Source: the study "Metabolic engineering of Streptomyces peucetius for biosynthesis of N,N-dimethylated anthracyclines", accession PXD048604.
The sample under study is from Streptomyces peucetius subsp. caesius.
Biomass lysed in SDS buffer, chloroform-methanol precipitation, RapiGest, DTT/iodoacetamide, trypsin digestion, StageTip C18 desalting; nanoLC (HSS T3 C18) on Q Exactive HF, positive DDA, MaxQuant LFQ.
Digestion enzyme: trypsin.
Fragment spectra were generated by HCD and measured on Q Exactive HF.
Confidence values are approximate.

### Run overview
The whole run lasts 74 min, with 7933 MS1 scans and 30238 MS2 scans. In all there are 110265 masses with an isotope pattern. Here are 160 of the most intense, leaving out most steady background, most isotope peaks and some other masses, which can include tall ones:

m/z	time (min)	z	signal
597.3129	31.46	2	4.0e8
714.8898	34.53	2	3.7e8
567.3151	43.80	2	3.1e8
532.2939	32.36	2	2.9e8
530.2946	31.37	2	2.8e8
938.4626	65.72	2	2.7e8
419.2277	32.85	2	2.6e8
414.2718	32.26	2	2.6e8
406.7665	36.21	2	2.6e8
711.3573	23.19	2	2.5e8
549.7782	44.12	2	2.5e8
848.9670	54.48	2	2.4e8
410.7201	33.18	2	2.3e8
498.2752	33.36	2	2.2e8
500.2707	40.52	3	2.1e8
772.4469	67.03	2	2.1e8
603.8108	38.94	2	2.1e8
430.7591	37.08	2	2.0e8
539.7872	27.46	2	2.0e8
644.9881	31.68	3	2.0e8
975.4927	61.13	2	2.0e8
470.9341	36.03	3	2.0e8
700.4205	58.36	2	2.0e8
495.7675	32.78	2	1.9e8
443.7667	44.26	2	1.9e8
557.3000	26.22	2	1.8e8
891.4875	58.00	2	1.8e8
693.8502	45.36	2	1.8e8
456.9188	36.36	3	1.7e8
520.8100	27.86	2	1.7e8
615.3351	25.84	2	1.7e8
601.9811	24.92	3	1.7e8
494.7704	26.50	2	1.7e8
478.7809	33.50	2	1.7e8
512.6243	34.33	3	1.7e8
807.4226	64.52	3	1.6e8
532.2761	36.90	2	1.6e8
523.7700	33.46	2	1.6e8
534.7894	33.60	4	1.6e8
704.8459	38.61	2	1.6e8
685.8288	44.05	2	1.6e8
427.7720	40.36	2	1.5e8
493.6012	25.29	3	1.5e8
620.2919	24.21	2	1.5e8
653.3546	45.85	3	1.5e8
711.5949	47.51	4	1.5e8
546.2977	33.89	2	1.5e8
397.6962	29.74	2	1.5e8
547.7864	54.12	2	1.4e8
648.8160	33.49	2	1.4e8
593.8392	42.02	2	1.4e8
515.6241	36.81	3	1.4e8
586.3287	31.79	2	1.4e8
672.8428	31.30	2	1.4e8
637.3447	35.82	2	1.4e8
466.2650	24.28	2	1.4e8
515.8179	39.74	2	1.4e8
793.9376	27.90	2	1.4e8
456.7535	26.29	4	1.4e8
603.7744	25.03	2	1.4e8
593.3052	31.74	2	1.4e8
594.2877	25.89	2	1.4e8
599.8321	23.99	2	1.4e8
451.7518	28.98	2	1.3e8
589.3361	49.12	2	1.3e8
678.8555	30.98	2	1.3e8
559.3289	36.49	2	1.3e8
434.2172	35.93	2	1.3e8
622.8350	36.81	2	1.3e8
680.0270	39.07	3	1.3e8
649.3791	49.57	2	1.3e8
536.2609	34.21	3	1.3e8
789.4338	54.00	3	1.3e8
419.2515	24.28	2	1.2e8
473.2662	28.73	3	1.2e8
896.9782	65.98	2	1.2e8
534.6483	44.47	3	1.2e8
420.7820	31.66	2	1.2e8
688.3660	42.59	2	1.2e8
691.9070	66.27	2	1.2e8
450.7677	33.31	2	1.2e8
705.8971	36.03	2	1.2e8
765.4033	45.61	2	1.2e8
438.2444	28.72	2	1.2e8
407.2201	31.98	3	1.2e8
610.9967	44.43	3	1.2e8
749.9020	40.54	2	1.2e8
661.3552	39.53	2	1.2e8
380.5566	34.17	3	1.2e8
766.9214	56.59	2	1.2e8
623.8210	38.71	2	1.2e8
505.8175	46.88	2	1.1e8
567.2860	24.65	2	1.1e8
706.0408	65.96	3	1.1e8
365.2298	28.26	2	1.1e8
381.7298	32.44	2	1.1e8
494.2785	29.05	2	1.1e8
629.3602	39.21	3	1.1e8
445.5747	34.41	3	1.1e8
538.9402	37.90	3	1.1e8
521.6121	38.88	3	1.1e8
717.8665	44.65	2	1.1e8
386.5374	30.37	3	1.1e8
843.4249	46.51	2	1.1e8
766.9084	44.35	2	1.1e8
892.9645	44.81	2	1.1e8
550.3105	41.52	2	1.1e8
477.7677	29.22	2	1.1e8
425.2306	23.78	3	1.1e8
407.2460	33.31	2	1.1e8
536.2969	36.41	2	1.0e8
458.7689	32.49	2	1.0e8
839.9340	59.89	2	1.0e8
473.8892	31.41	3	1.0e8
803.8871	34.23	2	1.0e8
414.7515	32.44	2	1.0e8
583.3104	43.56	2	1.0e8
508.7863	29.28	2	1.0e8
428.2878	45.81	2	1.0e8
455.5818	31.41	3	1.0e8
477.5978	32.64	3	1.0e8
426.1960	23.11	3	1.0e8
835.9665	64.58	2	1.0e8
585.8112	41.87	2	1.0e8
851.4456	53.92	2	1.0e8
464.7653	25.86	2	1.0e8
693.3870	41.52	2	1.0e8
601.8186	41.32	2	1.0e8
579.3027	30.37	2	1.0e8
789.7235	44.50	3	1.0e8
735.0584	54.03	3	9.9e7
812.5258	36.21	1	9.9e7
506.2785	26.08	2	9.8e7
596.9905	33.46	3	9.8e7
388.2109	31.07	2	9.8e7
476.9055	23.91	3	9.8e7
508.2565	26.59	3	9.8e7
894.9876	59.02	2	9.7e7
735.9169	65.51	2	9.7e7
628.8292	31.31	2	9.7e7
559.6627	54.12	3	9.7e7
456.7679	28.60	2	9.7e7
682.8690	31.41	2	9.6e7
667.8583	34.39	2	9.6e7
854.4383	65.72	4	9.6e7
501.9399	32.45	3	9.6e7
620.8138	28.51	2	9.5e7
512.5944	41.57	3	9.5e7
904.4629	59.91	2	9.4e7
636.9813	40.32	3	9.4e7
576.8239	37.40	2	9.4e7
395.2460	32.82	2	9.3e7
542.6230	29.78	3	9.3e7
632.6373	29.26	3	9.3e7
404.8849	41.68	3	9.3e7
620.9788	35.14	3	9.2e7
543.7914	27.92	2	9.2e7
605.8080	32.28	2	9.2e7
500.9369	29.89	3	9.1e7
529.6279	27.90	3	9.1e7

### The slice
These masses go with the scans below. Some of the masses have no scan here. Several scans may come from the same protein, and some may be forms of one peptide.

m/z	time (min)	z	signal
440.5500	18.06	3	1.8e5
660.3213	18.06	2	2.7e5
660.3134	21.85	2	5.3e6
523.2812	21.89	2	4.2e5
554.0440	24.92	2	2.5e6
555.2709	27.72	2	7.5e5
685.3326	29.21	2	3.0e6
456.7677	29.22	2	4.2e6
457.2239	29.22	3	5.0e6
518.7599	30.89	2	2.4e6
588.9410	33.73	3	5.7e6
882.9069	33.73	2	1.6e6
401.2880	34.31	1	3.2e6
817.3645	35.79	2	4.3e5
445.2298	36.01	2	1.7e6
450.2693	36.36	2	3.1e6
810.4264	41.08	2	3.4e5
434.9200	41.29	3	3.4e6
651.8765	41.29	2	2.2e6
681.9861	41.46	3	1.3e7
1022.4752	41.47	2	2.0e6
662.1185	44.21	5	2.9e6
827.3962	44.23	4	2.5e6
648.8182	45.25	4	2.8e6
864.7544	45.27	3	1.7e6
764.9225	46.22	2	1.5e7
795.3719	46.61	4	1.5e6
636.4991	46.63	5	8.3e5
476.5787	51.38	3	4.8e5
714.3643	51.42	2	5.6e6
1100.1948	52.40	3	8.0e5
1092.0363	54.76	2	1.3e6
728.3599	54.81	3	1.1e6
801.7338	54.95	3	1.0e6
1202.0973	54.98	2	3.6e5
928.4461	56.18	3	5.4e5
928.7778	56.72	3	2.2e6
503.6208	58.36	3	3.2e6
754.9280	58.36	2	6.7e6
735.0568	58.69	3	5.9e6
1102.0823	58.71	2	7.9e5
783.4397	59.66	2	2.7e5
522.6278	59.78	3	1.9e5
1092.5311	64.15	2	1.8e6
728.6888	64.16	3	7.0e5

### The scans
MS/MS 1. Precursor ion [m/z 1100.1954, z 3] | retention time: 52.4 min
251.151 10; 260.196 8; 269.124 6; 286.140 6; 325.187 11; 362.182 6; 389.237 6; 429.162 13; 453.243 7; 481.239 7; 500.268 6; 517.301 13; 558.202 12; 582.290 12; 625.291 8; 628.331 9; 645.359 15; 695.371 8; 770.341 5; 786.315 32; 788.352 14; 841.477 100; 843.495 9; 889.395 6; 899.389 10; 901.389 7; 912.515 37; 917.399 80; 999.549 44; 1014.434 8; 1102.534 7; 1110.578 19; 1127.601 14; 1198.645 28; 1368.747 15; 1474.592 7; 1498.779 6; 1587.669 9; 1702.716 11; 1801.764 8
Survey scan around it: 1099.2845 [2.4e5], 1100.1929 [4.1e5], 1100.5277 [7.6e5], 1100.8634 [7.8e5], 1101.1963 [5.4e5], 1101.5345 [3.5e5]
First choice: HLETGSYEPTDDELDVEGLAQSAPVQQELK (almost certain)
Peak assignments: y(7) = 841.477, b(8) = 917.399, y(9) = 999.549, y(8) = 912.515, y(11) = 1198.645, y(10)-17 = 1110.578, y(5) = 645.359, y(13) = 1368.747, y(10) = 1127.601, b(7) = 788.352, int. PTDD = 429.162, y(4) = 517.301, int. PVQQE = 582.290, int. PTDDE = 558.202, b(15) = 1702.716, int. PVQ = 325.187, b(2) = 251.151, b(8)-18 = 899.389, b(14) = 1587.669, y(5)-17 = 628.331, b(16) = 1801.764, b(9) = 1014.434, y(2) = 260.196, int. PVQQEL = 695.371, b(6) = 625.291, a(4) = 453.243, b(13) = 1474.592, b(16)^2+ = 901.389, b(4) = 481.239, int. VEG = 286.140, y(3) = 389.237, y(9)^2+ = 500.268, b(3)-18 = 362.182, b(7)-18 = 770.341

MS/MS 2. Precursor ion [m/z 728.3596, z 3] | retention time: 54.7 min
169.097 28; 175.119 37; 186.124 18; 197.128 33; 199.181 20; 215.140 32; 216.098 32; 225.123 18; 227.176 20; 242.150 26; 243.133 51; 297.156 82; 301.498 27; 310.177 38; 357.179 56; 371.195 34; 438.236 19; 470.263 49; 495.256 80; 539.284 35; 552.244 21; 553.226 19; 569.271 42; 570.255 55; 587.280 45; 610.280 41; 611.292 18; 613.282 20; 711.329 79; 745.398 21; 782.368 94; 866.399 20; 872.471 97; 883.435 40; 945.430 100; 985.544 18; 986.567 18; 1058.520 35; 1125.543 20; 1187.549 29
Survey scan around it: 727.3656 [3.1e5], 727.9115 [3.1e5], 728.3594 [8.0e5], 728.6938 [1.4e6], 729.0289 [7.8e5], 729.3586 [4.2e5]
First choice: NTGSNLPAQIELYATDGGAYK (almost certain)
Protein: Fumarate hydratase class I (OGH68_23660, A0ABY6IAZ1)
Peak assignments: y(9) = 945.430, y(8) = 782.368, int. PAQ = 297.156, y(5) = 495.256, y(7) = 711.329, b(6)-17 = 570.255, int. IE = 243.133, b(6) = 587.280, b(6)-18 = 569.271, y(6) = 610.280, b(9) = 883.435, y(2) = 310.177, int. PAQIE = 539.284, y(10) = 1058.520, int. QIE = 371.195, b(2) = 216.098, int. IE-28 = 215.140, y(11) = 1187.549, int. PA = 169.097, int. QI = 242.150, b(9)-17 = 866.399, b(11) = 1125.543, y(4) = 438.236, int. IE-18 = 225.123

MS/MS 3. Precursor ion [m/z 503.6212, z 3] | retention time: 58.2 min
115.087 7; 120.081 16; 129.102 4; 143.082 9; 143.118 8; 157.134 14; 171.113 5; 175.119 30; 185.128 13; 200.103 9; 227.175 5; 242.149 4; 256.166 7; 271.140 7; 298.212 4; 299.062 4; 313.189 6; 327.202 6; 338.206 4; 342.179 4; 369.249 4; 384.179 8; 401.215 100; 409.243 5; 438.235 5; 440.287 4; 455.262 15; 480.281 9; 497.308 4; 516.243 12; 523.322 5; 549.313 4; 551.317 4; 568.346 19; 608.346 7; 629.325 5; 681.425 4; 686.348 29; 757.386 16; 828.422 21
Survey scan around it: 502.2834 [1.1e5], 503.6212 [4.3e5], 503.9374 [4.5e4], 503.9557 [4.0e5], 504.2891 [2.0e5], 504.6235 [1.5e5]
First choice: LAAAQLLAAGLDPER (almost certain)
Protein: Tryptophan--tRNA ligase (trpS, A0ABY6IDD5)
Peak assignments: y(3) = 401.215, y(1) = 175.119, y(6) = 686.348, y(8) = 828.422, b(6) = 568.346, y(7) = 757.386, b(5) = 455.262, a(2) = 157.134, b(2) = 185.128, y(4) = 516.243, int. AA = 143.082, int. AQ = 200.103, int. GL-28 = 143.118, int. AAQ = 271.140, b(3) = 256.166, int. AA-28 = 115.087, b(4) = 327.202, int. AQL = 313.189, y(5) = 629.325, b(5)-17 = 438.235, int. LL = 227.175, int. GL = 171.113, int. LLAA = 369.249, b(6)-17 = 551.317, b(7) = 681.425, int. LLA = 298.212, int. QL = 242.149, int. AAAQ = 342.179

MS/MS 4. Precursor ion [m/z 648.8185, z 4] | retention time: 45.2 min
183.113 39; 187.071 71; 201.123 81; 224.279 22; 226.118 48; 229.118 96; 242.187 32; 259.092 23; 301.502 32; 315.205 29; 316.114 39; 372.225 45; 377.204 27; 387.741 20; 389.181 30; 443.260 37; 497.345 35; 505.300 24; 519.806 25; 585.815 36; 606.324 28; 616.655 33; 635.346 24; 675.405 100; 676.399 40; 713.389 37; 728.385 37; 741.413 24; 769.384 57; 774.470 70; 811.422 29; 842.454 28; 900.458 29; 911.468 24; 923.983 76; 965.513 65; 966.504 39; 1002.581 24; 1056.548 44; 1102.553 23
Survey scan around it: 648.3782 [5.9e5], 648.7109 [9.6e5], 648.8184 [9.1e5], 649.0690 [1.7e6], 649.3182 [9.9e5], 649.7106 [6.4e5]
First choice: LDAGEEMPQYLKDHPVYYAGPAK (highly likely)
Protein: Fumarate hydratase class I (OGH68_23660, A0ABY6IAZ1)
Peak assignments: b(2) = 229.118, a(2) = 201.123, y(16)^2+ = 923.983, y(9) = 965.513, y(7) = 769.384, int. AGP = 226.118, y(4) = 372.225, int. GEE = 316.114, y(5) = 443.260, int. PQY = 389.181, y(3) = 315.205, y(14)^2+ = 811.422, y(6) = 606.324, y(10) = 1102.553

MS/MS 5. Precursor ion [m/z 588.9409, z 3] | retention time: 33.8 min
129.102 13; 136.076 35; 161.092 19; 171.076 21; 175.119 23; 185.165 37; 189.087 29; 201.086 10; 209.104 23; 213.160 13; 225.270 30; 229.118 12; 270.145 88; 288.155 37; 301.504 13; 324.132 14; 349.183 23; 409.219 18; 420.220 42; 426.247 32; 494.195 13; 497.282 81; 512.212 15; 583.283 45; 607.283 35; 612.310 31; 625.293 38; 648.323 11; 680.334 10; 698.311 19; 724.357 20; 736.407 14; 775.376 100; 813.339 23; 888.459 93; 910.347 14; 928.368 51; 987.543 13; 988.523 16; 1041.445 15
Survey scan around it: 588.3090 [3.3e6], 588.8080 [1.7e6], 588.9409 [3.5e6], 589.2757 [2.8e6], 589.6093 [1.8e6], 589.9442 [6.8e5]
First choice: AHDSTIVLDDDYASSR (almost certain)
Protein: FHA domain-containing protein (OGH68_18785, A0ABY6I8I2)
Peak assignments: y(8) = 928.368, y(5) = 583.283, y(4) = 420.220, b(6) = 625.293, immonium Y = 136.076, b(6)-18 = 607.283, y(7) = 813.339, b(2) = 209.104, y(1) = 175.119, y(3) = 349.183, b(7) = 724.357, y(6) = 698.311, b(5) = 512.212, y(9) = 1041.445, b(3) = 324.132, y(8)-18 = 910.347, b(5)-18 = 494.195
Likely co-fragmented peptide: TSVLYDAPGPR [z=2] - b(2) = 189.087, b(3) = 288.155, y(4) = 426.247, y(5) = 497.282, y(6) = 612.310, y(7) = 775.376, y(8) = 888.459

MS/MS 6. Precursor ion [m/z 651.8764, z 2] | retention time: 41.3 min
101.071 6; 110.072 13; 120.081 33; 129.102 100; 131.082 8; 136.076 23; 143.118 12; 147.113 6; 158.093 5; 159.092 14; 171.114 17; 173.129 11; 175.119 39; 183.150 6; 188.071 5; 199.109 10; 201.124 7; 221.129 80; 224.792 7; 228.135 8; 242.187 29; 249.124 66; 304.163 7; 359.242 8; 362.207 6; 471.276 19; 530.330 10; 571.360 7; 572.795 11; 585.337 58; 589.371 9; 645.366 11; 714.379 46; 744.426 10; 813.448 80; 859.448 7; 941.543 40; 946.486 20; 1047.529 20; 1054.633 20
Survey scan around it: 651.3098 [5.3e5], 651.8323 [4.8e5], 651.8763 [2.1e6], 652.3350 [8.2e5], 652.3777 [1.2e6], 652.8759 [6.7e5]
First choice: TFLKVEPEALR (almost certain)
Protein: Fumarate hydratase class I (OGH68_23660, A0ABY6IAZ1)
Peak assignments: a(2) = 221.129, y(7) = 813.448, b(2) = 249.124, y(5) = 585.337, y(6) = 714.379, y(8) = 941.543, y(1) = 175.119, immonium F = 120.081, int. LK = 242.187, y(9) = 1054.633, y(8)^2+ = 471.276, b(5) = 589.371, y(3) = 359.242, b(5)-18 = 571.360, b(3) = 362.207, y(1)-17 = 158.093

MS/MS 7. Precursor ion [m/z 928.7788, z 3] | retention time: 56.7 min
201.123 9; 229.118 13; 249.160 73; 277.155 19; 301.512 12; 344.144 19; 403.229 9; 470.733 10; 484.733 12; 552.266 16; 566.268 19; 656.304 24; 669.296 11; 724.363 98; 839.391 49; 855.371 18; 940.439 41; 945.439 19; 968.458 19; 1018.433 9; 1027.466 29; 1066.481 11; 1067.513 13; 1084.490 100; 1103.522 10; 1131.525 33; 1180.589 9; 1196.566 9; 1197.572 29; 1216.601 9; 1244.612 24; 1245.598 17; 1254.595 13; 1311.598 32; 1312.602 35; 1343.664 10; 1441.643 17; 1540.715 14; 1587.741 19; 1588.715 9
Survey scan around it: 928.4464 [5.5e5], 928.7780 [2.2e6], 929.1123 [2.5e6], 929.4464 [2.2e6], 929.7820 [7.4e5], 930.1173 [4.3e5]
First choice: IYPDRDGQWIVEDLGSTN[Deamidated]GTYLDR (almost certain)
Protein: FHA domain-containing protein (OGH68_18785, A0ABY6I8I2)
Peak assignments: y(10) = 1084.490, y(6) = 724.363, a(2) = 249.160, y(7) = 839.391, y(8) = 940.439, y(12) = 1312.602, b(9) = 1131.525, y(9) = 1027.466, y(11) = 1197.572, b(10) = 1244.612, int. VED = 344.144, b(2) = 277.155, b(13) = 1587.741, b(9)^2+ = 566.268, b(8) = 945.439, y(22)-18^2+ = 1245.598, y(13) = 1441.643, y(14) = 1540.715, int. VE = 229.118, y(22)^2+ = 1254.595, y(10)-18 = 1066.481, int. PDRDGQ = 669.296, a(9) = 1103.522, b(11) = 1343.664, y(3) = 403.229, int. VE-28 = 201.123

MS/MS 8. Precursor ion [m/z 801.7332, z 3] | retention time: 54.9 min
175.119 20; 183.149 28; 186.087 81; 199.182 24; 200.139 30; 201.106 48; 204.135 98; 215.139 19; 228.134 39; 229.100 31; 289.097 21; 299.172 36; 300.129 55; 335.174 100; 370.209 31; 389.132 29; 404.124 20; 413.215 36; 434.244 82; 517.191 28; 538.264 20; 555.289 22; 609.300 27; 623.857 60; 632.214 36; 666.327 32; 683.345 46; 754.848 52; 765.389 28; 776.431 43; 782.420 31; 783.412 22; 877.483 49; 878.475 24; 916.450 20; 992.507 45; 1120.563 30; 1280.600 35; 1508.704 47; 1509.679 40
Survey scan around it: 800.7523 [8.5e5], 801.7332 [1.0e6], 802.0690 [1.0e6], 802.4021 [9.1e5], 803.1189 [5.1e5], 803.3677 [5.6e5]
First choice: NANIAAAGVLPMC[Carbamidomethyl]QDTGTAIVMGK (almost certain)
Protein: Fumarate hydratase class I (OGH68_23660, A0ABY6IAZ1)
Peak assignments: y(3) = 335.174, y(2) = 204.135, y(4) = 434.244, b(2) = 186.087, b(3) = 300.129, y(14)^2+ = 754.848, y(9) = 877.483, int. PM-28 = 201.106, y(14) = 1508.704, b(8) = 683.345, y(10) = 992.507, y(8) = 776.431, b(15)-17 = 1509.679, int. NI = 228.134, int. ANI = 299.172, b(4) = 413.215, int. PMC[Carbamidomethyl]QD = 632.214, y(12) = 1280.600, b(8)-17 = 666.327, int. ANIA = 370.209, int. PM = 229.100, b(9) = 782.420, y(11) = 1120.563, int. NI-28 = 200.139, int. PMC[Carbamidomethyl] = 389.132, int. PMC[Carbamidomethyl]Q = 517.191, b(9)-17 = 765.389, b(7)-17 = 609.300, b(10)-17 = 878.475, b(6) = 555.289, int. C[Carbamidomethyl]Q = 289.097, int. C[Carbamidomethyl]QD = 404.124, b(6)-17 = 538.264, y(18)-17^2+ = 916.450

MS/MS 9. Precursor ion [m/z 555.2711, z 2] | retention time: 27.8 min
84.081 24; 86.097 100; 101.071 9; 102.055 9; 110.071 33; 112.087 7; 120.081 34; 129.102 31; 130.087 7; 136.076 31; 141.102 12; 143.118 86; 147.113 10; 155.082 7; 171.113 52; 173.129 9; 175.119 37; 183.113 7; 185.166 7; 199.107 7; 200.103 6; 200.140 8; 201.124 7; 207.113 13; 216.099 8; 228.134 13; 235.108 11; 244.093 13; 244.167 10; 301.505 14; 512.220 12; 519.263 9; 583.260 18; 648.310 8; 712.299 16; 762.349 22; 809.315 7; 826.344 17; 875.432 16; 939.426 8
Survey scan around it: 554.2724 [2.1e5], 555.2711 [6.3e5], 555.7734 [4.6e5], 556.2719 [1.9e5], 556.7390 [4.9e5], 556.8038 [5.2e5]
First choice: AVLNEASM[Oxidation]MK (about even); or AVLNEASMM[Oxidation]K (about even)
Too few site-determining ions to place the modification firmly.
Protein: Fumarate hydratase class I (OGH68_23660, A0ABY6IAZ1)
Peak assignments, assuming the first: immonium L/I = 86.097, a(2) = 143.118, b(2) = 171.113, y(1)-18 = 129.102, immonium K-17 = 84.081, y(7)-64 = 762.349, y(5) = 583.260, y(7) = 826.344, y(8)-64 = 875.432, y(6) = 712.299, int. NE = 244.093, int. LN = 228.134, y(4) = 512.220, y(1) = 147.113, y(5)-64 = 519.263, immonium E = 102.055, int. LN-28 = 200.140, y(8) = 939.426, int. NE-28 = 216.099, y(7)-17 = 809.315, y(1)-17 = 130.087

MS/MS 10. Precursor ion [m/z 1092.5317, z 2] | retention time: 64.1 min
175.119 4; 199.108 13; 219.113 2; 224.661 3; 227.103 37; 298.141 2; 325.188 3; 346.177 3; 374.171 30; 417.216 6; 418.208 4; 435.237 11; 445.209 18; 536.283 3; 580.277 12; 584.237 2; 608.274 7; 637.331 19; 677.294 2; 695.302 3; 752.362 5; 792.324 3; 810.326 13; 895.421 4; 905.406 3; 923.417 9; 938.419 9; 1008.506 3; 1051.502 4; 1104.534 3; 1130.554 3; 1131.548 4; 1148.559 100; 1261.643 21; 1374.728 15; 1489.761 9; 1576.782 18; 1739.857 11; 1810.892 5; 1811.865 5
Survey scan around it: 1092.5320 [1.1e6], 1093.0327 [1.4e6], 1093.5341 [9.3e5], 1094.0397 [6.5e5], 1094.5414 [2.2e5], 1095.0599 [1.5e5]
First choice: PEFAYSDLLPLGEDTTPYR (almost certain)
Protein: Fumarate hydratase class I (OGH68_23660, A0ABY6IAZ1)
Peak assignments: y(10) = 1148.559, b(2) = 227.103, b(3) = 374.171, y(11) = 1261.643, y(5) = 637.331, b(4) = 445.209, y(14) = 1576.782, y(12) = 1374.728, b(7) = 810.326, a(2) = 199.108, a(5) = 580.277, y(3) = 435.237, y(15) = 1739.857, y(8) = 938.419, b(8) = 923.417, y(13) = 1489.761, b(5) = 608.274, a(4) = 417.216, y(16) = 1810.892, y(6) = 752.362, y(1) = 175.119, a(8) = 895.421, y(3)-17 = 418.208, y(10)-17 = 1131.548, y(9) = 1051.502, y(10)-18 = 1130.554, b(7)-18 = 792.324, y(4) = 536.283, b(8)-18 = 905.406, a(3) = 346.177, b(6) = 695.302, int. FA = 219.113, b(6)-18 = 677.294

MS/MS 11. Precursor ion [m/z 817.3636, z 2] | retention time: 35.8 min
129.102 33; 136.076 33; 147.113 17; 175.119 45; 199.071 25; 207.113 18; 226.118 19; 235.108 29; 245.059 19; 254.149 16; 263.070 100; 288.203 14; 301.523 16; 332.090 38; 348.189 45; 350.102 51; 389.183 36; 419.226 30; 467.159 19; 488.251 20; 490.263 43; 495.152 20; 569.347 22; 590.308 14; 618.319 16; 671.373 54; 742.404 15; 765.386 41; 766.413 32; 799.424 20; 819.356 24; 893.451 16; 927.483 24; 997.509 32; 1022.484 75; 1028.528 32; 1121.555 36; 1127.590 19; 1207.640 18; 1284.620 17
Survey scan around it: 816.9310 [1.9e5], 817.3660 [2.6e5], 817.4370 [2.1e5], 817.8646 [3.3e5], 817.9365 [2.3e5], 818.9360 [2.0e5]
First choice: M[Oxidation]DSYVEQFQAAGGSK (almost certain)
Protein: Fumarate hydratase class I (OGH68_23660, A0ABY6IAZ1)
Peak assignments: b(2) = 263.070, y(10) = 1022.484, b(3) = 350.102, y(4) = 348.189, y(6) = 490.263, y(8) = 765.386, b(3)-18 = 332.090, y(11) = 1121.555, immonium Y = 136.076, y(1)-18 = 129.102, y(5) = 419.226, b(2)-64 = 199.071, b(4)-18 = 495.152, b(2)-18 = 245.059, y(12) = 1284.620, y(1) = 147.113, y(7) = 618.319, y(9) = 893.451

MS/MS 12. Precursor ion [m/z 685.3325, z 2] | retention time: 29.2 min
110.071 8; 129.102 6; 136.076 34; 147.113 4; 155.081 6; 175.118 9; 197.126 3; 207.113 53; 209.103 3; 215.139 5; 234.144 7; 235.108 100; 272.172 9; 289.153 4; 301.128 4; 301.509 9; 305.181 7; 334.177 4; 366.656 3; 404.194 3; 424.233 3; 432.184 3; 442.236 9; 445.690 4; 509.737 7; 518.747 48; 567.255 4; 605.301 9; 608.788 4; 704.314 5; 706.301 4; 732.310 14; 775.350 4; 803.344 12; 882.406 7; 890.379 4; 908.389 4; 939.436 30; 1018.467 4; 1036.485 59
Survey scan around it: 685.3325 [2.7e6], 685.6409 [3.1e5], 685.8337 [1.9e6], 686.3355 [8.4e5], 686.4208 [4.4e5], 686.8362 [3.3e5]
First choice: YAVPGGGYYHASK (almost certain)
Peak assignments: b(2) = 235.108, y(10) = 1036.485, a(2) = 207.113, y(10)^2+ = 518.747, immonium Y = 136.076, y(9) = 939.436, y(4) = 442.236, y(5) = 605.301, immonium H = 110.071, y(2) = 234.144, y(3) = 305.181, y(8) = 882.406, y(10)-18^2+ = 509.737, int. PG = 155.081, y(1)-18 = 129.102, b(3) = 334.177, int. YH = 301.128, y(10)-18 = 1018.467, y(1) = 147.113, y(7)-18^2+ = 404.194, y(4)-18 = 424.233, int. HA = 209.103

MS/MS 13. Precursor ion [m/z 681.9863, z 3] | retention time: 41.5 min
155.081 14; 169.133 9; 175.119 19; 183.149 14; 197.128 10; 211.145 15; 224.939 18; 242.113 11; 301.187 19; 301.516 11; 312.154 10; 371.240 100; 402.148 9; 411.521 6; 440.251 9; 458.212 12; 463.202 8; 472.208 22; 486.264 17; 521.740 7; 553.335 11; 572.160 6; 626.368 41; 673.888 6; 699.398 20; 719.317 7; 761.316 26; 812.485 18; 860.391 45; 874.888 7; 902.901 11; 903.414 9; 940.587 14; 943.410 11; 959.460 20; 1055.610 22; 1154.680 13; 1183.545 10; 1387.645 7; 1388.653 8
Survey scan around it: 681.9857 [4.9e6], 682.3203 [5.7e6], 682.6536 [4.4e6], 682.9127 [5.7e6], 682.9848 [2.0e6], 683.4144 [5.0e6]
First choice: AAPGSC[Carbamidomethyl]IGFSHVVC[Carbamidomethyl]DDPVR (almost certain)
Peak assignments: y(3) = 371.240, y(7) = 860.391, y(6) = 761.316, y(8) = 959.460, y(1) = 175.119, y(4) = 486.264, int. PGS = 242.113, y(16)^2+ = 902.901, int. DPV = 312.154, y(10) = 1183.545, y(12) iso1 = 1388.653, y(12) = 1387.645
Likely co-fragmented peptide: IPVDKIGEVIGPK [z=2] - b(2) = 211.145, y(3) = 301.187, b(5) = 553.335, y(7) = 699.398, y(8) = 812.485, y(9) = 940.587, y(10) = 1055.610, y(11) = 1154.680

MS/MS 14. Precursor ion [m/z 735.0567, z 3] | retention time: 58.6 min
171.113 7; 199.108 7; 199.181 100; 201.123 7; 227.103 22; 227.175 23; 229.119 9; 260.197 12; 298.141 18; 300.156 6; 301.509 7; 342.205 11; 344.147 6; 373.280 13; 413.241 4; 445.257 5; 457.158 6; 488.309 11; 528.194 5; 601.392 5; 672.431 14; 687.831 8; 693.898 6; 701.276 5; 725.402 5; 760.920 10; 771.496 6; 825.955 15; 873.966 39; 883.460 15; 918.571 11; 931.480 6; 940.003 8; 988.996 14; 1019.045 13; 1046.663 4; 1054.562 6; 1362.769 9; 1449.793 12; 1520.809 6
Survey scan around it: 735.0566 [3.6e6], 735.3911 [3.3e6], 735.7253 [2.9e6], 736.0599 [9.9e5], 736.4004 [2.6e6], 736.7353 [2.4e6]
First choice: IIDDPEASSNDKFVALDLLK (almost certain)
Protein: Fumarate hydratase class I (OGH68_23660, A0ABY6IAZ1)
Peak assignments: a(2) = 199.181, y(16)^2+ = 873.966, b(2) = 227.175, int. PE = 227.103, int. PEA = 298.141, y(6) = 672.431, y(18)^2+ = 988.996, y(3) = 373.280, y(2) = 260.197, y(13) = 1449.793, y(8) = 918.571, y(4) = 488.309, b(3) = 342.205, y(14)^2+ = 760.920, y(12) = 1362.769, int. ID = 229.119, int. PE-28 = 199.108, int. VA = 171.113, int. ID-28 = 201.123, int. DDPE = 457.158, y(17)^2+ = 931.480, int. ALD = 300.156, int. IDD = 344.147, y(7) = 771.496, y(5) = 601.392, y(13)^2+ = 725.402, y(9) = 1046.663, int. ALDL = 413.241

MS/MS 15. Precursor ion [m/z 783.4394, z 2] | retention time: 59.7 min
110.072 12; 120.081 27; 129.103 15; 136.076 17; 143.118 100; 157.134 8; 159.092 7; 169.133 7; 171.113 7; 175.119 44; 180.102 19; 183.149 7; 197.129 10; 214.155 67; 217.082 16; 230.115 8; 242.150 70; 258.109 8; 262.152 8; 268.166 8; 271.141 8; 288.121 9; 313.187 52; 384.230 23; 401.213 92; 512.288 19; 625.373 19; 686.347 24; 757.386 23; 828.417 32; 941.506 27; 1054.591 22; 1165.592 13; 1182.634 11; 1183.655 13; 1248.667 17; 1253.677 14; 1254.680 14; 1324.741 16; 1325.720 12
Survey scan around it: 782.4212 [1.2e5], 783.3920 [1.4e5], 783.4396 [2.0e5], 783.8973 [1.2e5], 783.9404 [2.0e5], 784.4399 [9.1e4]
Relative to scan 3, the neutral mass is about 57.02 Da heavier. Shared peaks include scan 3's y(1), y(3), y(6), y(7) and y(8). Moved by the same mass: that scan's b(2) to 242.150, b(3) to 313.187, b(4) to 384.230, b(5) to 512.288, b(6) to 625.373.
First choice: [Carbamidomethyl]-LAAAQLLAAGLDPER (highly likely)
Protein: Tryptophan--tRNA ligase (trpS, A0ABY6IDD5)
Peak assignments: a(1) = 143.118, y(3) = 401.213, b(2) = 242.150, a(2) = 214.155, b(3) = 313.187, y(1) = 175.119, y(8) = 828.417, y(9) = 941.506, y(6) = 686.347, y(7) = 757.386, b(4) = 384.230, y(10) = 1054.591, b(5) = 512.288, b(6) = 625.373, y(13) = 1324.741, y(12) iso1 = 1254.680, y(12) = 1253.677, y(11) = 1182.634, int. AAQ = 271.141, b(1) = 171.113

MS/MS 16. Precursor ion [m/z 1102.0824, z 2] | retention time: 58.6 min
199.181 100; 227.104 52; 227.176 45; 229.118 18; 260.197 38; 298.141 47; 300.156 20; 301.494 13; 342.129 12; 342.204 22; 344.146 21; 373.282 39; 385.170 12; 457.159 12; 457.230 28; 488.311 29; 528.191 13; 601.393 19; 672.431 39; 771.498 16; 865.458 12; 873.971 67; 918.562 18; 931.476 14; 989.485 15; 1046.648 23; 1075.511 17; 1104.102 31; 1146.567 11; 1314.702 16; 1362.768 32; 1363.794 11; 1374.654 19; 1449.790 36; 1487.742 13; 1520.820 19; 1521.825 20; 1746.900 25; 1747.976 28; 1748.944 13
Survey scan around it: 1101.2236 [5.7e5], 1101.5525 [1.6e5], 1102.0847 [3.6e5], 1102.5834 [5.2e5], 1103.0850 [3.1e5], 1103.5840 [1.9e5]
Same neutral mass as scan 14, in a different charge state and at about the same time. Recurring here: scan 14's y(6), y(7), y(8), y(9), y(12), y(13), y(16)^2+ and y(17)^2+.
First choice: IIDDPEASSNDKFVALDLLK (almost certain)
Protein: Fumarate hydratase class I (OGH68_23660, A0ABY6IAZ1)
Peak assignments: a(2) = 199.181, y(16)^2+ = 873.971, int. PE = 227.104, int. PEA = 298.141, b(2) = 227.176, y(3) = 373.282, y(6) = 672.431, y(2) = 260.197, y(13) = 1449.790, y(12) = 1362.768, y(4) = 488.311, b(4) = 457.230, y(16) = 1746.900, y(9) = 1046.648, b(3) = 342.204, int. IDD = 344.146, y(14) iso1 = 1521.825, int. ALD = 300.156, y(5) = 601.393, y(14) = 1520.820, int. ID = 229.118, y(8) = 918.562, y(7) = 771.498, y(17)^2+ = 931.476, int. DPE = 342.129, y(16)-17^2+ = 865.458, int. PEAS = 385.170, int. DDPE = 457.159

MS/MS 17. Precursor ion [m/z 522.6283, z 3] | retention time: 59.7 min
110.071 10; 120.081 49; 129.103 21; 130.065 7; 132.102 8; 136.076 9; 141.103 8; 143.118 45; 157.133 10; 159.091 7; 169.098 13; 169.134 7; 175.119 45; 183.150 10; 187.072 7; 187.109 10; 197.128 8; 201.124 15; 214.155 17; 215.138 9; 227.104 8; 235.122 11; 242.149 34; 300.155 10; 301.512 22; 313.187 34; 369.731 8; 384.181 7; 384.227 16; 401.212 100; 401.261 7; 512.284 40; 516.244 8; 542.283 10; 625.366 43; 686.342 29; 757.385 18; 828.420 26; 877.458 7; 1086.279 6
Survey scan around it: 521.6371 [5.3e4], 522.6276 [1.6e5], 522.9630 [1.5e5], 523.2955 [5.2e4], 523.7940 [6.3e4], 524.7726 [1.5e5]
The same neutral mass as scan 15, in a different charge state and at about the same time. Shared peaks include scan 15's b(4), b(5), b(6), y(1), y(3), y(6), y(7) and y(8).
First choice: [Carbamidomethyl]-LAAAQLLAAGLDPER (more likely than not)
Protein: Tryptophan--tRNA ligase (trpS, A0ABY6IDD5), if the peptide is right
Peak assignments: y(3) = 401.212, a(1) = 143.118, y(1) = 175.119, b(6) = 625.366, b(5) = 512.284, b(2) = 242.149, b(3) = 313.187, y(6) = 686.342, y(8) = 828.420, y(7) = 757.385, a(2) = 214.155, b(4) = 384.227, y(4) = 516.244, int. PE = 227.104

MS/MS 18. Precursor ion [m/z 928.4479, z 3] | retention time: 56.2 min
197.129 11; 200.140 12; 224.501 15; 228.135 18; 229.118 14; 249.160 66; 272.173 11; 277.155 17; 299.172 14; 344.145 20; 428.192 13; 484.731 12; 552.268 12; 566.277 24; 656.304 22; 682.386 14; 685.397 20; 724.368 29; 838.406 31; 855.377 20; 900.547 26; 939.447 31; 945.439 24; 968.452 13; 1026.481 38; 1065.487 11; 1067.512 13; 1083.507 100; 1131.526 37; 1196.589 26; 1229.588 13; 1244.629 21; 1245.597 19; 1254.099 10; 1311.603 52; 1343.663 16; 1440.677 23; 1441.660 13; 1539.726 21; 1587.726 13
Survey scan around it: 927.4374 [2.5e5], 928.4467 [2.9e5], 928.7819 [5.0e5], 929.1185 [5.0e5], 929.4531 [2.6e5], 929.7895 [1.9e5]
Against scan 7, this peptide measures about 0.99 Da lighter. The peaks in common include scan 7's b(2), b(8), b(9), b(10), b(11), b(13) and y(6). Shifted by that mass: scan 7's y(7) to 838.406, y(8) to 939.447, y(9) to 1026.481, y(10) to 1083.507, y(11) to 1196.589.
First choice: IYPDRDGQWIVEDLGSTNGTYLDR (almost certain)
Protein: FHA domain-containing protein (OGH68_18785, A0ABY6I8I2)
Peak assignments: y(10) = 1083.507, a(2) = 249.160, y(12) = 1311.603, y(9) = 1026.481, b(9) = 1131.526, y(8) = 939.447, y(7) = 838.406, y(6) = 724.368, y(11) = 1196.589, b(8) = 945.439, y(13) = 1440.677, y(12)^2+ = 656.304, y(14) = 1539.726, b(10) = 1244.629, int. VED = 344.145, y(22)-17^2+ = 1245.597, b(2) = 277.155, b(11) = 1343.663, int. VE = 229.118, b(13) = 1587.726, y(10)-18 = 1065.487, y(22)^2+ = 1254.099

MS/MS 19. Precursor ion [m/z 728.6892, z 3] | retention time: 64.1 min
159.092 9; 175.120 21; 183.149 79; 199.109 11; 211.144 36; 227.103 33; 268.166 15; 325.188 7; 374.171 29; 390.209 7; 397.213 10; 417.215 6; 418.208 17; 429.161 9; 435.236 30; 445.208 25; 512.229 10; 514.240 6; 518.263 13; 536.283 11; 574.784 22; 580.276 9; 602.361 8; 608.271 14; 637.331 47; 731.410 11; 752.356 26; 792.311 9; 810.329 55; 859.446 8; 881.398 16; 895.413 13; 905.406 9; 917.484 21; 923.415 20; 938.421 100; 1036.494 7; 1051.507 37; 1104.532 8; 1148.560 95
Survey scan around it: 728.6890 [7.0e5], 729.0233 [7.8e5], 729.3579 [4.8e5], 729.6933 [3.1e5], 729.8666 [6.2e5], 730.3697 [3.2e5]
The same neutral mass as scan 10, at another charge and at about the same time. Shared peaks include scan 10's y(1), y(3), y(4), y(5), y(6), y(8), y(9) and y(10).
First choice: PEFAYSDLLPLGEDTTPYR (almost certain)
Protein: Fumarate hydratase class I (OGH68_23660, A0ABY6IAZ1)
Peak assignments: y(8) = 938.421, y(10) = 1148.560, int. LP-28 = 183.149, b(7) = 810.329, y(5) = 637.331, y(9) = 1051.507, int. LP = 211.144, b(2) = 227.103, y(3) = 435.236, b(3) = 374.171, y(6) = 752.356, b(4) = 445.208, y(10)^2+ = 574.784, y(1) = 175.120, b(8) = 923.415, y(3)-17 = 418.208, y(7) = 881.398, int. PLG = 268.166, b(5) = 608.271, y(4) = 536.283, a(2) = 199.109, a(5) = 580.276, b(8)-18 = 905.406, b(9) = 1036.494, a(4) = 417.215

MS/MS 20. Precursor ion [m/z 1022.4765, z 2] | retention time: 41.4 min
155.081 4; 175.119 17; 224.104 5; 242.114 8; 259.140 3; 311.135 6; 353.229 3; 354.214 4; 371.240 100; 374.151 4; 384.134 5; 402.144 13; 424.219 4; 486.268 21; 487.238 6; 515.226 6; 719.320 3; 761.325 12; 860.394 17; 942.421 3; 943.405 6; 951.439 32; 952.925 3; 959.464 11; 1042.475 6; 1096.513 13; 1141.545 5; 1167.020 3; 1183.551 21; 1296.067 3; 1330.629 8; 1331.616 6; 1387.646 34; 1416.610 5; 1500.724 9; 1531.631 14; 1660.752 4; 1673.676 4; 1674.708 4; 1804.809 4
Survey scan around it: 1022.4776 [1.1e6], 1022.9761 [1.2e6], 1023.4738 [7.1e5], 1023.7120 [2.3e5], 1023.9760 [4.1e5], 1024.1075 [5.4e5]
The same neutral mass as scan 13, in a different charge state and at about the same time. The peaks in common include that scan's y(1), y(3), y(4), y(6), y(7), y(8), y(10) and y(12).
First choice: AAPGSC[Carbamidomethyl]IGFSHVVC[Carbamidomethyl]DDPVR (almost certain)
Peak assignments: y(3) = 371.240, y(12) = 1387.646, y(17)^2+ = 951.439, y(4) = 486.268, y(10) = 1183.551, y(7) = 860.394, y(1) = 175.119, int. PGSC[Carbamidomethyl] = 402.144, y(9) = 1096.513, y(6) = 761.325, y(8) = 959.464, y(13) = 1500.724, y(11) = 1330.629, int. PGS = 242.114, int. PGSC[Carbamidomethyl]I = 515.226, int. PGS-18 = 224.104, y(3)-17 = 354.214, int. PG = 155.081, y(16) = 1804.809, y(14) = 1660.752, y(3)-18 = 353.229

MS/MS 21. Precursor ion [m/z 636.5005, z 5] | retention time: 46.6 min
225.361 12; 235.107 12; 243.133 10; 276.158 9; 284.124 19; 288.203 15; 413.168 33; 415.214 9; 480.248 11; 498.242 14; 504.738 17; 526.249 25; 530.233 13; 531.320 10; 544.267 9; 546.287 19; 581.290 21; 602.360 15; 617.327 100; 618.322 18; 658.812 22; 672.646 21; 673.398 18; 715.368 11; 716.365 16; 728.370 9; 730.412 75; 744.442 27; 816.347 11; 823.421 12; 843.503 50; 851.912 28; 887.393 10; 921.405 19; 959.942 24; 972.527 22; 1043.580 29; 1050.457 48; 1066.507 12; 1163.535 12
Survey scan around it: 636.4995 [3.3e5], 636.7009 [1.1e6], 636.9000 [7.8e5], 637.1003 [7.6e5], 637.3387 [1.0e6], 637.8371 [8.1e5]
First choice: YASAHYLDELPSEGSELGHGFRDEELEK (highly likely)
Protein: Fumarate hydratase class I (OGH68_23660, A0ABY6IAZ1)
Peak assignments: b(9) = 1050.457, y(15)^2+ = 851.912, y(17)^2+ = 959.942, y(11)^2+ = 658.812, y(18)^3+ = 672.646, b(8) = 921.405, b(5) = 530.233, b(2) = 235.107, b(10) = 1163.535, y(2) = 276.158

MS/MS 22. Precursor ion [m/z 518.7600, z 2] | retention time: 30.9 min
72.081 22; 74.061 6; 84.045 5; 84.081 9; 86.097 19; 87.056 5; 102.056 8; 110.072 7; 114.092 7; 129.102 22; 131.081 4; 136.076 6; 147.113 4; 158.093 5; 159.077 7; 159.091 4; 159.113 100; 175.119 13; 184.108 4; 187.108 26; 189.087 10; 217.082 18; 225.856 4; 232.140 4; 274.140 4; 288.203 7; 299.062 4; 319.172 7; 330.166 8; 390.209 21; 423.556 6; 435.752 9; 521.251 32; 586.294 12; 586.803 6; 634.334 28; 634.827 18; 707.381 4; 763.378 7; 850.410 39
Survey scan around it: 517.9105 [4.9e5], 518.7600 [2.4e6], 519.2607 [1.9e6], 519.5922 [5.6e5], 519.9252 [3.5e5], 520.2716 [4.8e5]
First choice: SVSELMASGR (almost certain)
Protein: Urease subunit gamma (ureA, A0ABY6I4N3)
Peak assignments: a(2) = 159.113, y(8) = 850.410, y(5) = 521.251, y(6) = 634.334, b(2) = 187.108, immonium V = 72.081, y(4) = 390.209, immonium L/I = 86.097, int. SE = 217.082, y(1) = 175.119, int. SE-28 = 189.087, immonium E = 102.056, int. SEL = 330.166, int. AS = 159.077, y(7) = 763.378, y(3) = 319.172, immonium E-18 = 84.045, y(1)-17 = 158.093, y(2) = 232.140, b(3) = 274.140, int. AS-28 = 131.081

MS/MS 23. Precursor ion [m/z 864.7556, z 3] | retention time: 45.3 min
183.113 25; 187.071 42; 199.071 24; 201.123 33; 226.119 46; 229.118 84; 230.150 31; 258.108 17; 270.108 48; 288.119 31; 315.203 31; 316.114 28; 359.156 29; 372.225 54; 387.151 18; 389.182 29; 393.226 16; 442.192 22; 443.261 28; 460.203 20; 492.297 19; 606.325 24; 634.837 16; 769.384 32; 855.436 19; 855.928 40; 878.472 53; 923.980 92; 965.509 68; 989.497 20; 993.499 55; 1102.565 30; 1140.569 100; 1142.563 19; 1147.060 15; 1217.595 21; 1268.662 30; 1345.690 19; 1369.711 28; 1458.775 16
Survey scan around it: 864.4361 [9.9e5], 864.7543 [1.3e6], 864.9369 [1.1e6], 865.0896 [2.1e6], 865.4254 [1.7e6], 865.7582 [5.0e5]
Same neutral mass as scan 4, at another charge and at about the same time. Recurring here: that scan's y(3), y(4), y(5), y(6), y(7), y(9), y(10) and y(16)^2+.
First choice: LDAGEEMPQYLKDHPVYYAGPAK (almost certain)
Protein: Fumarate hydratase class I (OGH68_23660, A0ABY6IAZ1)
Peak assignments: y(16)^2+ = 923.980, b(2) = 229.118, y(9) = 965.509, y(4) = 372.225, int. PQ = 226.119, int. DA = 187.071, a(2) = 201.123, y(7) = 769.384, y(3) = 315.203, y(10) = 1102.565, int. PQY = 389.182, int. GEE = 316.114, y(5) = 443.261, y(6) = 606.325, y(11) = 1217.595, y(17)^2+ = 989.497, y(12) = 1345.690, int. AGEE = 387.151, int. AGE = 258.108, y(13) = 1458.775, y(20)^2+ = 1147.060

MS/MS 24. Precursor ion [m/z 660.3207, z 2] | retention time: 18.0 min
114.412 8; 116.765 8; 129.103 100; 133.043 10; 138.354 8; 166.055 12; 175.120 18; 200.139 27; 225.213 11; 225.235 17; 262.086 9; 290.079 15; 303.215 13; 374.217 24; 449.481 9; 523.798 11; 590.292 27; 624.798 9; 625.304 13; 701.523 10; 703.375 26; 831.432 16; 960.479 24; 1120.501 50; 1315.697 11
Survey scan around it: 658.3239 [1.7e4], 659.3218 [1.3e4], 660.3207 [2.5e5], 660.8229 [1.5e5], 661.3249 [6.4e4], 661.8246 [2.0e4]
First choice: AKC[Carbamidomethyl]EQLTDQAR (almost certain)
Protein: TerD family protein (OGH68_08495, A0ABY6I3G0)
Peak assignments: y(9) = 1120.501, b(2) = 200.139, y(5) = 590.292, y(6) = 703.375, y(3) = 374.217, y(8) = 960.479, y(1) = 175.120, y(7) = 831.432, int. C[Carbamidomethyl]E = 290.079, y(10)^2+ iso1 = 625.304, immonium C(cam) = 133.043, int. C[Carbamidomethyl]E-28 = 262.086, y(10)^2+ = 624.798

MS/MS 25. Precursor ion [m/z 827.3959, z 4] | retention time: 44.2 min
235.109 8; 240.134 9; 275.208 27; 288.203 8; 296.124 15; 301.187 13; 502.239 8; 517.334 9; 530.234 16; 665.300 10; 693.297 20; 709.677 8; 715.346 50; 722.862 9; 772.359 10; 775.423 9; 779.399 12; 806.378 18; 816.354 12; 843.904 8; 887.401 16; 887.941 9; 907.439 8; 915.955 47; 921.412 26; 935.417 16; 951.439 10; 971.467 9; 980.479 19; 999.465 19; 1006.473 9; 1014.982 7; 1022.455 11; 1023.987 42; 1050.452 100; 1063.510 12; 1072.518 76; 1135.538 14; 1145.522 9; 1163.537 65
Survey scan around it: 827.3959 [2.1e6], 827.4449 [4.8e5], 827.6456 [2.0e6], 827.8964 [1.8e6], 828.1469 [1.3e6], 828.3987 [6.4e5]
Compared with scan 21, the neutral mass is about 128.09 Da heavier. Shared peaks include that scan's b(2), b(5), b(8), b(9) and b(10). Shifted by that mass, divided by the ion's charge: scan 21's y(11)^2+ to 722.862 (y(12)^2+ here), y(15)^2+ to 915.955 (y(16)^2+ here), y(17)^2+ to 1023.987 (y(18)^2+ here), y(18)^3+ to 715.346 (y(19)^3+ here).
First choice: YASAHYLDELPSEGSELGHGFRDEELEKK (almost certain)
Protein: Fumarate hydratase class I (OGH68_23660, A0ABY6IAZ1)
Peak assignments: b(9) = 1050.452, y(19)^2+ = 1072.518, b(10) = 1163.537, y(19)^3+ = 715.346, y(16)^2+ = 915.955, y(18)^2+ = 1023.987, y(2) = 275.208, b(8) = 921.412, b(6) = 693.297, y(17)^2+ = 980.479, b(7) = 806.378, b(5) = 530.234, a(10) = 1135.538, y(19)-18^2+ = 1063.510, y(13)^2+ = 779.399, a(9) = 1022.455, b(18)-18^2+ = 951.439, b(12)-18^2+ = 665.300, y(17)-18^2+ = 971.467, y(12)^2+ = 722.862, y(6) = 775.423, y(4) = 517.334, b(10)-18 = 1145.522, b(2) = 235.109, a(5) = 502.239, y(16)-17^2+ = 907.439, y(18)-18^2+ = 1014.982

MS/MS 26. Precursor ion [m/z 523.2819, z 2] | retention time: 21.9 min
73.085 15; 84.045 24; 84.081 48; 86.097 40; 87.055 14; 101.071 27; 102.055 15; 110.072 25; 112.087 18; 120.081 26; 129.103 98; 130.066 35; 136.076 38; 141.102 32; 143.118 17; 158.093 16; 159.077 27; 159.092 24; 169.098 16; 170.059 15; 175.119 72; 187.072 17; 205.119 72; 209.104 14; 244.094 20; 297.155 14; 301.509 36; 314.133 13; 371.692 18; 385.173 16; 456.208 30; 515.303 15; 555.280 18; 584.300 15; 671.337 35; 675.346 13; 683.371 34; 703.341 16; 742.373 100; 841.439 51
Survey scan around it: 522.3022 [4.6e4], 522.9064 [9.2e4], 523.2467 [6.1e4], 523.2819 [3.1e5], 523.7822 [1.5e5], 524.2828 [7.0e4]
First choice: SAKPTDAAVVS (about even)
Peak assignments: b(8) = 742.373, y(2) = 205.119, b(9) = 841.439, immonium K-17 = 84.081, b(7) = 671.337, int. PTDAA = 456.208, b(2) = 159.077, int. PTDAAV = 555.280, b(8)^2+ = 371.692, int. PTDA = 385.173, int. PTD = 314.133

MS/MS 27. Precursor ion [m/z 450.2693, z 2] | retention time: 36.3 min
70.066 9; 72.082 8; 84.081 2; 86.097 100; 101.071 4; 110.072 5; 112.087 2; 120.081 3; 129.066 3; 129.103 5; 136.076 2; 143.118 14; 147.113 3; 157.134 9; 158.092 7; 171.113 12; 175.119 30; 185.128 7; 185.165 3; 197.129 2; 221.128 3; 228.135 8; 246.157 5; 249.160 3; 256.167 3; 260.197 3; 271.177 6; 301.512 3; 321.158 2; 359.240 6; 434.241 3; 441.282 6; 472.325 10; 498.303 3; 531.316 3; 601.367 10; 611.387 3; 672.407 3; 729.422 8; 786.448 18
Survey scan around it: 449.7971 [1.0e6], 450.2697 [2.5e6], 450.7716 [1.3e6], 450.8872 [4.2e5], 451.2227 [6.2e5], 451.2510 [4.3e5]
First choice: LGGAELLAR (almost certain)
Peak assignments: immonium L/I = 86.097, y(1) = 175.119, y(8) = 786.448, a(2) = 143.118, b(2) = 171.113, y(5) = 601.367, y(4) = 472.325, int. LA-28 = 157.134, b(3) = 228.135, y(7) = 729.422, int. LA = 185.128, y(1)-17 = 158.092, y(3) = 359.240, y(2) = 246.157, int. GA-28 = 101.071, int. GA = 129.066, y(6) = 672.407, immonium R-17 = 112.087

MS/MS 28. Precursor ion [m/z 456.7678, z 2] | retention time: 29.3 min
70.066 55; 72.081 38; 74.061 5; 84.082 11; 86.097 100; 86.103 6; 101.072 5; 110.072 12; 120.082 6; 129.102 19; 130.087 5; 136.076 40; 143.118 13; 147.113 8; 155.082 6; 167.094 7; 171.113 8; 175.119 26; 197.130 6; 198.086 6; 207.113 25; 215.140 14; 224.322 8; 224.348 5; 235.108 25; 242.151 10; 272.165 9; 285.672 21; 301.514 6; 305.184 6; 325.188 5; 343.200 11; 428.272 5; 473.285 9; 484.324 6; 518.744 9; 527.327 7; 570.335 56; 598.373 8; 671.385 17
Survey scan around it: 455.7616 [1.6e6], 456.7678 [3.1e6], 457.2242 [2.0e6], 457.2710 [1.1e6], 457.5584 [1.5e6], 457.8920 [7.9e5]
First choice: AGITPGQLR (almost certain)
Peak assignments: immonium L/I = 86.097, y(5) = 570.335, immonium P = 70.066, y(1) = 175.119, y(5)^2+ = 285.672, y(6) = 671.385, int. IT = 215.140, int. GI-28 = 143.118, b(4) = 343.200, b(3) = 242.151, y(4) = 473.285, int. GI = 171.113, int. IT-18 = 197.130, int. PG = 155.082, a(2) = 101.072, immonium T = 74.061, b(4)-18 = 325.188

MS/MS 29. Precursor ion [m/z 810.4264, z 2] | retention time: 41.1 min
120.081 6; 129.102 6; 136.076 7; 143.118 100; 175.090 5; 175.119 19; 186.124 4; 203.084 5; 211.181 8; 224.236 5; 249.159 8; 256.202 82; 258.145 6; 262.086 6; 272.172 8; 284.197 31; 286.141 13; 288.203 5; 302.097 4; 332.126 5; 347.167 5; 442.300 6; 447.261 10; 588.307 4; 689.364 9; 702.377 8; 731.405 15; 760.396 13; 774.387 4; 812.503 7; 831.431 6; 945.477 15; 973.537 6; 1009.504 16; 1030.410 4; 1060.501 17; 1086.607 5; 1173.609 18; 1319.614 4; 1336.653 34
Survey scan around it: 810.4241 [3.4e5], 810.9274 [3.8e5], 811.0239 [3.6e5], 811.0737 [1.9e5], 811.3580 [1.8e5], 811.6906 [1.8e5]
First choice: [Carbamidomethyl]-LIYLDNAATSQTPR (more likely than not)
Peak assignments: a(1) = 143.118, a(2) = 256.202, y(12) = 1336.653, b(2) = 284.197, y(1) = 175.119, y(10) = 1060.501, y(9) = 945.477, y(7) = 760.396, b(3) = 447.261, y(6) = 689.364, y(2) = 272.172, immonium Y = 136.076, y(8) = 831.431, y(5) = 588.307, y(12)-17 = 1319.614

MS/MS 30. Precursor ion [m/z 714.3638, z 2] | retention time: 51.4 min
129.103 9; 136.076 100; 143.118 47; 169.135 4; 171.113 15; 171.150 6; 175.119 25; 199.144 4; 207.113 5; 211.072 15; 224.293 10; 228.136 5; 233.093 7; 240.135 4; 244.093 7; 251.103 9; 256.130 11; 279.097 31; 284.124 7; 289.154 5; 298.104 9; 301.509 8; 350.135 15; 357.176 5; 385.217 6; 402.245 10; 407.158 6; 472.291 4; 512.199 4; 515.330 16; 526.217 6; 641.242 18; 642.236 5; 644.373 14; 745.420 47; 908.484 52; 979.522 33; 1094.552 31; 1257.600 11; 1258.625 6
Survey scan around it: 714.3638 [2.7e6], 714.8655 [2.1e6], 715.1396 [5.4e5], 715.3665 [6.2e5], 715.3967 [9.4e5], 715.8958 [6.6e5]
First choice: GIYDAYTELNLR (almost certain)
Protein: Fumarate hydratase class I (OGH68_23660, A0ABY6IAZ1)
Peak assignments: immonium Y = 136.076, y(7) = 908.484, a(2) = 143.118, y(6) = 745.420, y(8) = 979.522, int. YD = 279.097, y(9) = 1094.552, y(1) = 175.119, y(4) = 515.330, int. YDA = 350.135, b(2) = 171.113, y(5) = 644.373, y(10) = 1257.600, y(3) = 402.245, int. YD-28 = 251.103, y(3)-17 = 385.217, int. LN = 228.136, int. ELN = 357.176

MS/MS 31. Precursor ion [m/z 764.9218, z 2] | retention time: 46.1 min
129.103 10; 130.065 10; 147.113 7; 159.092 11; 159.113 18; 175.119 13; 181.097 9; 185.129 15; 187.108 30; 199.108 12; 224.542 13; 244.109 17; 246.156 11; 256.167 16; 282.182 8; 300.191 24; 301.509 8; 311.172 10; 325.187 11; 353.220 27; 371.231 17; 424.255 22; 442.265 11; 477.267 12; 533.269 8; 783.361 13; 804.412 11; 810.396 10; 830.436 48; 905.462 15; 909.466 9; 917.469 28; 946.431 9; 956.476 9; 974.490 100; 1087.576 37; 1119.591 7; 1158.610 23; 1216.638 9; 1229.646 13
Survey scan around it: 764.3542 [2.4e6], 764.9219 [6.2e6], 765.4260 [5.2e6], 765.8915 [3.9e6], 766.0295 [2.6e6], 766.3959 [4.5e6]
First choice: SVLAALGSPTAVSEAR (almost certain)
Peak assignments: y(10) = 974.490, y(8) = 830.436, y(11) = 1087.576, b(2) = 187.108, y(9) = 917.469, b(4)-18 = 353.220, b(3) = 300.191, y(12) = 1158.610, b(5)-18 = 424.255, a(2) = 159.113, b(4) = 371.231, int. LAA = 256.167, int. LA = 185.129, y(1) = 175.119, y(13) = 1229.646, int. PT = 199.108, b(5) = 442.265, y(2) = 246.156, y(10)-18 = 956.476, int. PT-18 = 181.097, b(3)-18 = 282.182

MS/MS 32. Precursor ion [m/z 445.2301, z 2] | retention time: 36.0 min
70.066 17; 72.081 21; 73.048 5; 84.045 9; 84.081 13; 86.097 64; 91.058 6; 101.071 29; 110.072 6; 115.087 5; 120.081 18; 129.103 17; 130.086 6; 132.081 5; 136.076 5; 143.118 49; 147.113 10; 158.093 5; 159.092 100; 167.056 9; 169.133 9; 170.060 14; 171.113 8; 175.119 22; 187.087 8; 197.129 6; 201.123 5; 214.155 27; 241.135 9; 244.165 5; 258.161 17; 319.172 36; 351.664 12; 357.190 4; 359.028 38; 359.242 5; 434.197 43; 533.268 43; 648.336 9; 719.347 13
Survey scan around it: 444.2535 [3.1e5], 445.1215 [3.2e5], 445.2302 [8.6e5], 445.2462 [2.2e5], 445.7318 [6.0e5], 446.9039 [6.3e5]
First choice: GLWVDSGR (almost certain)
Protein: TerD family protein (OGH68_08495, A0ABY6I3G0)
Peak assignments: immonium W = 159.092, immonium L/I = 86.097, a(2) = 143.118, y(4) = 434.197, y(5) = 533.268, y(3) = 319.172, y(1) = 175.119, immonium V = 72.081, y(6) = 719.347, y(6)-17^2+ = 351.664, b(2) = 171.113, y(1)-17 = 158.093, b(3) = 357.190

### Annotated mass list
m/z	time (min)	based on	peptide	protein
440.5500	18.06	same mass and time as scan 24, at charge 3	AKC[Carbamidomethyl]EQLTDQAR	TerD family protein (A0ABY6I3G0)
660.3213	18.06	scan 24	AKC[Carbamidomethyl]EQLTDQAR	TerD family protein (A0ABY6I3G0)
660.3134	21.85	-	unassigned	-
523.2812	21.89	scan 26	SAKPTDAAVVS (uncertain)	-
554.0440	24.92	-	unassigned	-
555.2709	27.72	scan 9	AVLNEASM[Oxidation]MK (site uncertain)	Fumarate hydratase class I (A0ABY6IAZ1)
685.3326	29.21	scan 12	YAVPGGGYYHASK	-
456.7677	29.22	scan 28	AGITPGQLR	-
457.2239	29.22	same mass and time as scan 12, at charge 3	YAVPGGGYYHASK	-
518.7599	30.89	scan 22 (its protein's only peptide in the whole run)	SVSELMASGR	ureA (rests on one peptide)
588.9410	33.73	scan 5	AHDSTIVLDDDYASSR	FHA domain-containing protein (A0ABY6I8I2)
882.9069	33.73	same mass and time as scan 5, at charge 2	AHDSTIVLDDDYASSR	FHA domain-containing protein (A0ABY6I8I2)
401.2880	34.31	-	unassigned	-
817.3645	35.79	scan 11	M[Oxidation]DSYVEQFQAAGGSK	Fumarate hydratase class I (A0ABY6IAZ1)
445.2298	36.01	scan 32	GLWVDSGR	TerD family protein (A0ABY6I3G0)
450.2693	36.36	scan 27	LGGAELLAR	-
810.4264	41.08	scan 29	[Carbamidomethyl]-LIYLDNAATSQTPR (uncertain)	-
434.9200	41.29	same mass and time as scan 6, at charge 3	TFLKVEPEALR	Fumarate hydratase class I (A0ABY6IAZ1)
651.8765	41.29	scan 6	TFLKVEPEALR	Fumarate hydratase class I (A0ABY6IAZ1)
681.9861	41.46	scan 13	AAPGSC[Carbamidomethyl]IGFSHVVC[Carbamidomethyl]DDPVR	-
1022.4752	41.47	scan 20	AAPGSC[Carbamidomethyl]IGFSHVVC[Carbamidomethyl]DDPVR	-
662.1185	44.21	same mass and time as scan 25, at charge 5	YASAHYLDELPSEGSELGHGFRDEELEKK	Fumarate hydratase class I (A0ABY6IAZ1)
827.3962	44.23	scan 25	YASAHYLDELPSEGSELGHGFRDEELEKK	Fumarate hydratase class I (A0ABY6IAZ1)
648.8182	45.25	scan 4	LDAGEEMPQYLKDHPVYYAGPAK	Fumarate hydratase class I (A0ABY6IAZ1)
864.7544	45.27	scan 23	LDAGEEMPQYLKDHPVYYAGPAK	Fumarate hydratase class I (A0ABY6IAZ1)
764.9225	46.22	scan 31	SVLAALGSPTAVSEAR	-
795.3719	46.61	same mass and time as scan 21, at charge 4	YASAHYLDELPSEGSELGHGFRDEELEK	Fumarate hydratase class I (A0ABY6IAZ1)
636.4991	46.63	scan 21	YASAHYLDELPSEGSELGHGFRDEELEK	Fumarate hydratase class I (A0ABY6IAZ1)
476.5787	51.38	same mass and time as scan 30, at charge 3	GIYDAYTELNLR	Fumarate hydratase class I (A0ABY6IAZ1)
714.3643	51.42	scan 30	GIYDAYTELNLR	Fumarate hydratase class I (A0ABY6IAZ1)
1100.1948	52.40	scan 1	HLETGSYEPTDDELDVEGLAQSAPVQQELK	-
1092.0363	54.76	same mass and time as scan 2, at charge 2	NTGSNLPAQIELYATDGGAYK	Fumarate hydratase class I (A0ABY6IAZ1)
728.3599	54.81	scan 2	NTGSNLPAQIELYATDGGAYK	Fumarate hydratase class I (A0ABY6IAZ1)
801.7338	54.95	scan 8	NANIAAAGVLPMC[Carbamidomethyl]QDTGTAIVMGK	Fumarate hydratase class I (A0ABY6IAZ1)
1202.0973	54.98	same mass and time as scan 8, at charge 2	NANIAAAGVLPMC[Carbamidomethyl]QDTGTAIVMGK	Fumarate hydratase class I (A0ABY6IAZ1)
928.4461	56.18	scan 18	IYPDRDGQWIVEDLGSTNGTYLDR	FHA domain-containing protein (A0ABY6I8I2)
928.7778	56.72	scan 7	IYPDRDGQWIVEDLGSTN[Deamidated]GTYLDR	FHA domain-containing protein (A0ABY6I8I2)
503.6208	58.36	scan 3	LAAAQLLAAGLDPER	trpS
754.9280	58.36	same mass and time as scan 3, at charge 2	LAAAQLLAAGLDPER	trpS
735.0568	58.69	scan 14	IIDDPEASSNDKFVALDLLK	Fumarate hydratase class I (A0ABY6IAZ1)
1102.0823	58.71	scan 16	IIDDPEASSNDKFVALDLLK	Fumarate hydratase class I (A0ABY6IAZ1)
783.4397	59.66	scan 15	[Carbamidomethyl]-LAAAQLLAAGLDPER	trpS
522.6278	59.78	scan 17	[Carbamidomethyl]-LAAAQLLAAGLDPER (uncertain)	trpS, if the peptide is right
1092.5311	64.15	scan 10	PEFAYSDLLPLGEDTTPYR	Fumarate hydratase class I (A0ABY6IAZ1)
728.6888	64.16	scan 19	PEFAYSDLLPLGEDTTPYR	Fumarate hydratase class I (A0ABY6IAZ1)

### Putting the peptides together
- Scans 2, 4, 6, 8, 9, 10, 11, 14, 16, 19, 21, 23, 25 and 30: 11 peptides of Fumarate hydratase class I (OGH68_23660, A0ABY6IAZ1). These scans cover residues 2-20, 36-46, 71-114, 132-143, 157-177, 199-208, 245-273, 404-426 and 444-458 of its 555 residues.
- Scans 5, 7 and 18: 2 peptides of FHA domain-containing protein (OGH68_18785, A0ABY6I8I2). These scans cover residues 102-117 and 121-144 of its 170 residues.
- Scans 24 and 32: 2 peptides of TerD family protein (OGH68_08495, A0ABY6I3G0). These scans cover residues 347-357 and 429-436 of its 650 residues.